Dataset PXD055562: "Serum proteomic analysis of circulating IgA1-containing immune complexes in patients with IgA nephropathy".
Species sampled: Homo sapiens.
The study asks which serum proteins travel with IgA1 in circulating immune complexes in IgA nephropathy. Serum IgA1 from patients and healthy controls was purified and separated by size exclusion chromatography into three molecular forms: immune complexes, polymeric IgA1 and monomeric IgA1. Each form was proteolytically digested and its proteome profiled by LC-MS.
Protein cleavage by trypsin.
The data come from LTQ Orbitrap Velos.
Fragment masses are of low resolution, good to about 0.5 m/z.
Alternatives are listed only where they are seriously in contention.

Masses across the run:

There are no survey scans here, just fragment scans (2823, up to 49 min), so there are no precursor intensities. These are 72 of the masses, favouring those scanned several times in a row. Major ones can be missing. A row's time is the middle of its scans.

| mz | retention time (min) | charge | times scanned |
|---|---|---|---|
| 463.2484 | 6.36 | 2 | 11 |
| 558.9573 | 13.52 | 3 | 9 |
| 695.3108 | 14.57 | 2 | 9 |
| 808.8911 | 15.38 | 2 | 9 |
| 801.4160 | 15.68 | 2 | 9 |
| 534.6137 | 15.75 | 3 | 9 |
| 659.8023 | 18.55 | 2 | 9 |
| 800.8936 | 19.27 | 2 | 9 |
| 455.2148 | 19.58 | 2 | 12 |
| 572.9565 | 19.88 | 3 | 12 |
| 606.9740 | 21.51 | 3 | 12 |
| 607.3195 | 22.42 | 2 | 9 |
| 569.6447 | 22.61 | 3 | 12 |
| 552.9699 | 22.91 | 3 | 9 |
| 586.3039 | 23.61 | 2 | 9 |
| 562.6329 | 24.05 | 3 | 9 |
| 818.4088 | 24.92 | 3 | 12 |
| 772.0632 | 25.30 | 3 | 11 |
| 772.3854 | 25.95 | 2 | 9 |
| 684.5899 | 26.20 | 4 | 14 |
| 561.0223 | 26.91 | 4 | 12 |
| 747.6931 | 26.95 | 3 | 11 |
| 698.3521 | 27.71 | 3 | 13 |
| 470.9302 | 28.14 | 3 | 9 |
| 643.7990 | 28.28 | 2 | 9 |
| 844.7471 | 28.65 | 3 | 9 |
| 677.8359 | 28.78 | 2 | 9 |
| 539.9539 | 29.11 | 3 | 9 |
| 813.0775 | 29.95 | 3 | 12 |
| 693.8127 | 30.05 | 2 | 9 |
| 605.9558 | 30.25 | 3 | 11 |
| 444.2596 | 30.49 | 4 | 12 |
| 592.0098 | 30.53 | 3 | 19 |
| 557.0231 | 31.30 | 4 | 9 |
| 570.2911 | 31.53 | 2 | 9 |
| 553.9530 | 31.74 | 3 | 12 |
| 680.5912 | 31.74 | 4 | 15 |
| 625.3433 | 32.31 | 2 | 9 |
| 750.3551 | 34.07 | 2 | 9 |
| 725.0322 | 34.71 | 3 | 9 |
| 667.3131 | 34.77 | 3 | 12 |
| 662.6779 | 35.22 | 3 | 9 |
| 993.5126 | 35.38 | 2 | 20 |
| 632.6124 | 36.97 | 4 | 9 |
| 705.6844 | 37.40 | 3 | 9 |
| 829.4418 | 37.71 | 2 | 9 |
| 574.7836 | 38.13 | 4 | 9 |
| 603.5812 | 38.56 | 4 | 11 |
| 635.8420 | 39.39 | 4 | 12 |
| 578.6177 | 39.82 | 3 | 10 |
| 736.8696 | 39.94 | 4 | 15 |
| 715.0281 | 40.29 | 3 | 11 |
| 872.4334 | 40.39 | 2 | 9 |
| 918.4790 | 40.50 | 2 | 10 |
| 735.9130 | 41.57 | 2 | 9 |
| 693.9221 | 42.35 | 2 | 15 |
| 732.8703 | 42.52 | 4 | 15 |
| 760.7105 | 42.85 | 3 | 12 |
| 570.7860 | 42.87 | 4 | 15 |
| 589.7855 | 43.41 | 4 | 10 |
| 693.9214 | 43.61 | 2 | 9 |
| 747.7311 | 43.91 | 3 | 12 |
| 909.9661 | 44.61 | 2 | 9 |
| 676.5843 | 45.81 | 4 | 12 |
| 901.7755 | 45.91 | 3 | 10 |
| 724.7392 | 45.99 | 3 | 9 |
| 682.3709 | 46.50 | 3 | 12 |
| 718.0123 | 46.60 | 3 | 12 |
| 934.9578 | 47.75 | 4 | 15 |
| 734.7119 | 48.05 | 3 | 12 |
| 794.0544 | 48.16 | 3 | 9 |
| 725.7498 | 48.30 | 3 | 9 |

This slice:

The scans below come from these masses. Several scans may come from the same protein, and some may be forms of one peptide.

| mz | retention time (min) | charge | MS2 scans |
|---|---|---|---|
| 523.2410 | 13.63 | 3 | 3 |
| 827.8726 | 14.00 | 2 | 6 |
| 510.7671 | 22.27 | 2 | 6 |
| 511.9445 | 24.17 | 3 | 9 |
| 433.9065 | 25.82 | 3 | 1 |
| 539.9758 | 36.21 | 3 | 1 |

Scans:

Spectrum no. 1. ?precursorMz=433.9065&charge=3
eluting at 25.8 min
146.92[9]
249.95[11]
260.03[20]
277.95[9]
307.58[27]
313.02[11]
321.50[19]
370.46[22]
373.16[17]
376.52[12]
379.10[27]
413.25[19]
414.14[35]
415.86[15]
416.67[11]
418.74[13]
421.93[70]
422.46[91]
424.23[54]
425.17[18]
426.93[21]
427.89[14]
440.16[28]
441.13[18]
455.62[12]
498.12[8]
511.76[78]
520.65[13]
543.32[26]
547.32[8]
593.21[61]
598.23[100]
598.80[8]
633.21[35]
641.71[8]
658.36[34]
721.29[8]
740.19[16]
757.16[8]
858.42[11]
Peaks accounted for:
ion	m/z
y(1) +K	146.92
y(3) +LI	373.16
y(6) +DIG	658.36
y(9)++ +HQV	511.76
y(10)++ +Y	593.21
b(2) +NY	277.95
b(5)++ +HQV	321.50
b(6) +D	757.16
b(9)++ +IGL	520.65
y(4)-NH3	413.25
a(2)	249.95
y(2) or b(2)-H2O	260.03
b(6)++ or y(7)++	379.10
y(5) or b(4)	543.32
Best match: NYHQVDIGLIK, probability 99%
Protein: Haptoglobin-related protein (HPR, P00739)

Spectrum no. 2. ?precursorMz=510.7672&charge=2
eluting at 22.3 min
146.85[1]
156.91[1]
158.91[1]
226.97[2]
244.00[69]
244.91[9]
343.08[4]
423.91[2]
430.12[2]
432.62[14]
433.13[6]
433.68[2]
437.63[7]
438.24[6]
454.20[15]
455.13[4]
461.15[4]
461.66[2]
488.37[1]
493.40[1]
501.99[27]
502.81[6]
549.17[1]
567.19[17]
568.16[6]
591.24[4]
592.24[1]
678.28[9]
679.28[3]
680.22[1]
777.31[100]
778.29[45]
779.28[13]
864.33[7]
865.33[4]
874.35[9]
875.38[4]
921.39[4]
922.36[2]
Peaks accounted for:
ion	m/z
y(2) +PK	244.00
y(3) +V	343.08
y(8)	864.33
y(8)++	432.62
b(6)	678.28
b(7) +V	777.31
b(8) +P	874.35
b(8)++	437.63
y(2)-NH3	226.97
p-H2O++	501.99
b(6) 13C	679.28
b(7) 13C	778.29
y(8) 13C	865.33
b(8) 13C	875.38
Best match: RPCTYGVPK, probability 85%
Protein: General transcription factor II-I repeat domain-containing protein 1 (GTF2IRD1, Q9UHL9)

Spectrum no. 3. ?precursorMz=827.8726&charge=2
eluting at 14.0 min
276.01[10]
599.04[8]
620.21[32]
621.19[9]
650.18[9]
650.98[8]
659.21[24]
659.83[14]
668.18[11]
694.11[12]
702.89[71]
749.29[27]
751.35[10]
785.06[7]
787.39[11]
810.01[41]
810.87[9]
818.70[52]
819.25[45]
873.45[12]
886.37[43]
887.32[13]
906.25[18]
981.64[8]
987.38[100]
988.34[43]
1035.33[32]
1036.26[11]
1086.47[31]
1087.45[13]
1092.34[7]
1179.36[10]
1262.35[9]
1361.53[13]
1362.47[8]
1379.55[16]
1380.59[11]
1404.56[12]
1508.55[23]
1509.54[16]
Peaks accounted for:
ion	m/z
y(2) +EK	276.01
y(6)	620.21
y(7) +E	749.29
y(8) +H	886.37
y(9) +T	987.38
y(10) +V	1086.47
y(12)++ +CQ	659.21
y(13) +S	1404.56
y(13)++	702.89
b(6)	668.18
b(8) +TH	906.25
b(9) +E	1035.33
b(10) +G	1092.34
b(11) +S	1179.36
b(13) +TV	1379.55
b(14) +E	1508.55
b(6)-H2O	650.18
b(7)-H2O	751.35
b(12)-H2O	1262.35
b(13)-H2O	1361.53
p-H2O++	818.70
y(6) 13C	621.19
y(8) 13C	887.32
y(9) 13C	988.34
b(9) 13C	1036.26
y(10) 13C	1087.45
b(13) 13C	1380.59
b(14) 13C	1509.54
Best match: SYSCQVTHEGSTVEK, probability 99%
Protein: Immunoglobulin lambda constant 2 (IGLC2, P0DOY2) (or a close relative)

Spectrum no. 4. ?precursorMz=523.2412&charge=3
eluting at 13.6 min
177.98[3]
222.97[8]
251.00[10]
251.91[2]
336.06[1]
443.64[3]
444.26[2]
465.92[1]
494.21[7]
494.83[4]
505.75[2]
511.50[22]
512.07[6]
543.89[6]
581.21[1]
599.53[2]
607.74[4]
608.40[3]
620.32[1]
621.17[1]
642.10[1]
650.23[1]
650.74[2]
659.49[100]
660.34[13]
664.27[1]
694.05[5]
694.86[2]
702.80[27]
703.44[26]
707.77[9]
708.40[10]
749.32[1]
Peaks accounted for:
ion	m/z
y(8)++	443.64
y(10)++ +VT	543.89
y(11)++ +Q	607.74
y(12)++ +C	659.49
b(2) +YS	251.00
y(13)-H2O++	694.05
a(2)	222.97
Best match: YSCQVTHEGSTVEK, probability 99%
Protein: Immunoglobulin lambda constant 2 (IGLC2, P0DOY2) (or a close relative)

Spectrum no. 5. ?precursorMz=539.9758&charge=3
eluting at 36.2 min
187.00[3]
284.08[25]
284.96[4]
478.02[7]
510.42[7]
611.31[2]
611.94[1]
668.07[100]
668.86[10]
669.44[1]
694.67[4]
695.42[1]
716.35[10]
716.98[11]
Peaks accounted for:
ion	m/z
y(2) +PA	187.00
y(3) +P	284.08
b(12)++	668.07
b(13)++ +P	716.35
Best match: GVALHRPDVYLLPPA, probability 90%
Protein: Immunoglobulin heavy constant mu (IGHM, P01871) (or a close relative)

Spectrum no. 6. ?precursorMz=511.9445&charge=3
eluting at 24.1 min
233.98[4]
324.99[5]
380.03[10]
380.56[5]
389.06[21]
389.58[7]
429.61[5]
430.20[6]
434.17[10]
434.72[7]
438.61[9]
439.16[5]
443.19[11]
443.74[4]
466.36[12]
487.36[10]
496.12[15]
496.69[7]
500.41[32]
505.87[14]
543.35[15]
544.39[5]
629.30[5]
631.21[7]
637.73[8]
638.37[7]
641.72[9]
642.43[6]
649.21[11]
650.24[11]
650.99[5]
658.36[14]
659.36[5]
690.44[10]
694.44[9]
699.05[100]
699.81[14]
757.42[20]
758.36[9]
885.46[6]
Against scan 1, the neutral mass is about 234.11 Da heavier. Recurring here: scan 1's y(6). Moved by the same mass, divided by the ion's charge: that scan's b(5)++ to 438.61 (b(7)++ here), b(9)++ to 637.73 (b(11)++ here).
Peaks accounted for:
ion	m/z
y(4)	430.20
y(5) +I	543.35
y(6) +D	658.36
y(7) +V	757.42
y(8) +Q	885.46
y(8)++	443.19
y(11)++ +NYH	650.24
y(12)++ +P	699.05
y(12)+++	466.36
b(5)	649.21
b(6)++ +Q	389.06
b(7)++ +V	438.61
b(8)++ +D	496.12
b(11)++ +IGL	637.73
b(12)++ +I	694.44
b(5)-H2O	631.21
b(6)-H2O++	380.03
b(7)-H2O++	429.61
b(8)-H2O++	487.36
y(11)+++ or y(8)-H2O++	434.17
p-H2O+++	505.87
y(5) 13C	544.39
y(6) 13C	659.36
y(7) 13C	758.36
Best match: HPNYHQVDIGLIK, probability 99%
Protein: Haptoglobin-related protein (HPR, P00739)

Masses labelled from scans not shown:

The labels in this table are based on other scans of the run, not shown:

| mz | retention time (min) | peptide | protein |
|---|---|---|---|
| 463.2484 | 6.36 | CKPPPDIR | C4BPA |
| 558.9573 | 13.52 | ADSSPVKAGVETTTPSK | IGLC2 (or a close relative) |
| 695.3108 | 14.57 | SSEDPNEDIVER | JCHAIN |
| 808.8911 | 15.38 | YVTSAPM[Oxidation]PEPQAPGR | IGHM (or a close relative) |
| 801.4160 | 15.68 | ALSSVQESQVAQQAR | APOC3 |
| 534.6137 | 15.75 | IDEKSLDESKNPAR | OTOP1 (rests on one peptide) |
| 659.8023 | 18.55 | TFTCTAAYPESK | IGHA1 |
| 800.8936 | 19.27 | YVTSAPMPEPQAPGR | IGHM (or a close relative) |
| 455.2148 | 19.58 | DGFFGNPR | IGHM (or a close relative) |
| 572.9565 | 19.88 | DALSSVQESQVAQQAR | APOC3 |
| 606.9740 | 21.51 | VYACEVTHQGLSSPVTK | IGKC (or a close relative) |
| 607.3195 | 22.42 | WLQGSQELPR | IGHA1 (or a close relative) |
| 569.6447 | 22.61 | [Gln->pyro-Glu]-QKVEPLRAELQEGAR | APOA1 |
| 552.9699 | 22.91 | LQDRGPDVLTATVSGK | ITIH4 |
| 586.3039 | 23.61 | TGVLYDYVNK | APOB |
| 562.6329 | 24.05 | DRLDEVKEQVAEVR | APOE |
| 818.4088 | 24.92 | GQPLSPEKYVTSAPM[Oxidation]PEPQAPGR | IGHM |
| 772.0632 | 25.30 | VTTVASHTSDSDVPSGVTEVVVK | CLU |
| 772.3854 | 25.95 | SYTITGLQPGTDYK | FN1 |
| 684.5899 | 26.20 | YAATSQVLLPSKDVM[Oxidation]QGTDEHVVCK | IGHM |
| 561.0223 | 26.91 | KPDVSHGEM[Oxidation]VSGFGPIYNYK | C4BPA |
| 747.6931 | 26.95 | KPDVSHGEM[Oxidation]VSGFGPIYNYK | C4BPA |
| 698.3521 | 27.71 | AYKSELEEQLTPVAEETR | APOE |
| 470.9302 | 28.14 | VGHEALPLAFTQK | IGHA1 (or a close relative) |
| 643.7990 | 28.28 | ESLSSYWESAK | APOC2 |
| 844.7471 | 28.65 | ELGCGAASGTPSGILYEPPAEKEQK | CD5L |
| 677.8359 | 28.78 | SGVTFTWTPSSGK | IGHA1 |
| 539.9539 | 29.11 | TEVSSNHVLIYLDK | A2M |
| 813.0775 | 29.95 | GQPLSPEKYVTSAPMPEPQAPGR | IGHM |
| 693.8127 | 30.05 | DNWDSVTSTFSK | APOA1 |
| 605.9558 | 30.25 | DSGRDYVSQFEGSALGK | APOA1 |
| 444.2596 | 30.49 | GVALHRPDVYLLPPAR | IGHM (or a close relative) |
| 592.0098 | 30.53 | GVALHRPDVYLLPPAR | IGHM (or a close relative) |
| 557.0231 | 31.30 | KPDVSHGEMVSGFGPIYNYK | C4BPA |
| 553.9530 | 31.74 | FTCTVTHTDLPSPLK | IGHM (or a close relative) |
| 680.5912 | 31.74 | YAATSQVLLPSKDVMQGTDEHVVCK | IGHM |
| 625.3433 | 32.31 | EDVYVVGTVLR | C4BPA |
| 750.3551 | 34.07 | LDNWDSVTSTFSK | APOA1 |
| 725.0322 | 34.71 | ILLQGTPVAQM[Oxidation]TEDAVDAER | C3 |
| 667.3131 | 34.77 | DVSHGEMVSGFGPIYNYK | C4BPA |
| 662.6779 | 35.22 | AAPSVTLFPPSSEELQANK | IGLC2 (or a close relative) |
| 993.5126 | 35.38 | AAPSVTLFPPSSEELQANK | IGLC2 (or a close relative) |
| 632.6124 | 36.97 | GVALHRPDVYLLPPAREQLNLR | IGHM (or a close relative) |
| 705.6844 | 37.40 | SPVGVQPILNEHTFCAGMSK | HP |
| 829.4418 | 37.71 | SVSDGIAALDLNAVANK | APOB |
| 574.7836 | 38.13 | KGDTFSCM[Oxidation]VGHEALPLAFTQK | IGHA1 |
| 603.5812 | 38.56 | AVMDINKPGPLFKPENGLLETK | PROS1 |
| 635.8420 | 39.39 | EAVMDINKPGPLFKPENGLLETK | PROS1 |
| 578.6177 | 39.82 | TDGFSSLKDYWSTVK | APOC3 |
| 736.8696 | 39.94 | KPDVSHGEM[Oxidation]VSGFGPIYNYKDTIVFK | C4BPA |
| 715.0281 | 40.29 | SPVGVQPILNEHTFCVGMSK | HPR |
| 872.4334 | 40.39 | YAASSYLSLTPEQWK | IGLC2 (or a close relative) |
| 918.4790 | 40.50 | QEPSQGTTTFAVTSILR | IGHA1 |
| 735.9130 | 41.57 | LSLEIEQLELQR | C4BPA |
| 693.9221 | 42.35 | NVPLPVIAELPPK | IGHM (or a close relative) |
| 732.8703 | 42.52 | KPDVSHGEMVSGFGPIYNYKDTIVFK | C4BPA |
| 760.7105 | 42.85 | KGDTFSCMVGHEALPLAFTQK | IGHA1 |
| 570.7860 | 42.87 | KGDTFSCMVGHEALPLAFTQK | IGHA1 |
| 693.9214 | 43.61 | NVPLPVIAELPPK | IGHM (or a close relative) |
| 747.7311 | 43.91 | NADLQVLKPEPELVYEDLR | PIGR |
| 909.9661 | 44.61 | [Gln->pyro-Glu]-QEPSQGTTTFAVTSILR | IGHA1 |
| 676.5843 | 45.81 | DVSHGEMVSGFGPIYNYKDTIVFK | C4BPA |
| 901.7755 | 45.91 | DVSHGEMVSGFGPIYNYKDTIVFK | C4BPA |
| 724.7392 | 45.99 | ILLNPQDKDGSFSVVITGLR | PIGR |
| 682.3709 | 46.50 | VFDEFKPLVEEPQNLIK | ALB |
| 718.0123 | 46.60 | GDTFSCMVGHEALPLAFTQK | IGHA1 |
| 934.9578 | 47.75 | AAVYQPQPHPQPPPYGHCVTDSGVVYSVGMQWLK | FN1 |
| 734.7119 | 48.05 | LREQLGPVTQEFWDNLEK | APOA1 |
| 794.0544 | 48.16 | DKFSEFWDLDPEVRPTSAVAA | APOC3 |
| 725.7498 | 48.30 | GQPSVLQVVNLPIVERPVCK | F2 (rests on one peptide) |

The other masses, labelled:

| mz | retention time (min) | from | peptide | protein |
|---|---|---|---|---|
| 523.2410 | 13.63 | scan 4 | YSCQVTHEGSTVEK | IGLC2 (or a close relative) |
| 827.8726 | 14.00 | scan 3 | SYSCQVTHEGSTVEK | IGLC2 (or a close relative) |
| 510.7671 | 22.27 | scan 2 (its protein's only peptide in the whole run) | RPCTYGVPK | GTF2IRD1 (rests on one peptide) |
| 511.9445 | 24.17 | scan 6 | HPNYHQVDIGLIK | HPR |
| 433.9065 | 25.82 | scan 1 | NYHQVDIGLIK | HPR |
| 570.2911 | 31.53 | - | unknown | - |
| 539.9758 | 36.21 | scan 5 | GVALHRPDVYLLPPA | IGHM (or a close relative) |
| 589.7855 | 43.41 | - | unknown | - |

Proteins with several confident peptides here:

- Scans 1 and 6: 2 peptides of Haptoglobin-related protein (HPR, P00739). These scans cover residues 181-193 of its 348 residues.
- Scans 3 and 4: 2 peptides of Immunoglobulin lambda constant 2 (IGLC2, P0DOY2). These scans cover residues 84-98 of its 106 residues. Each could also come from a close relative.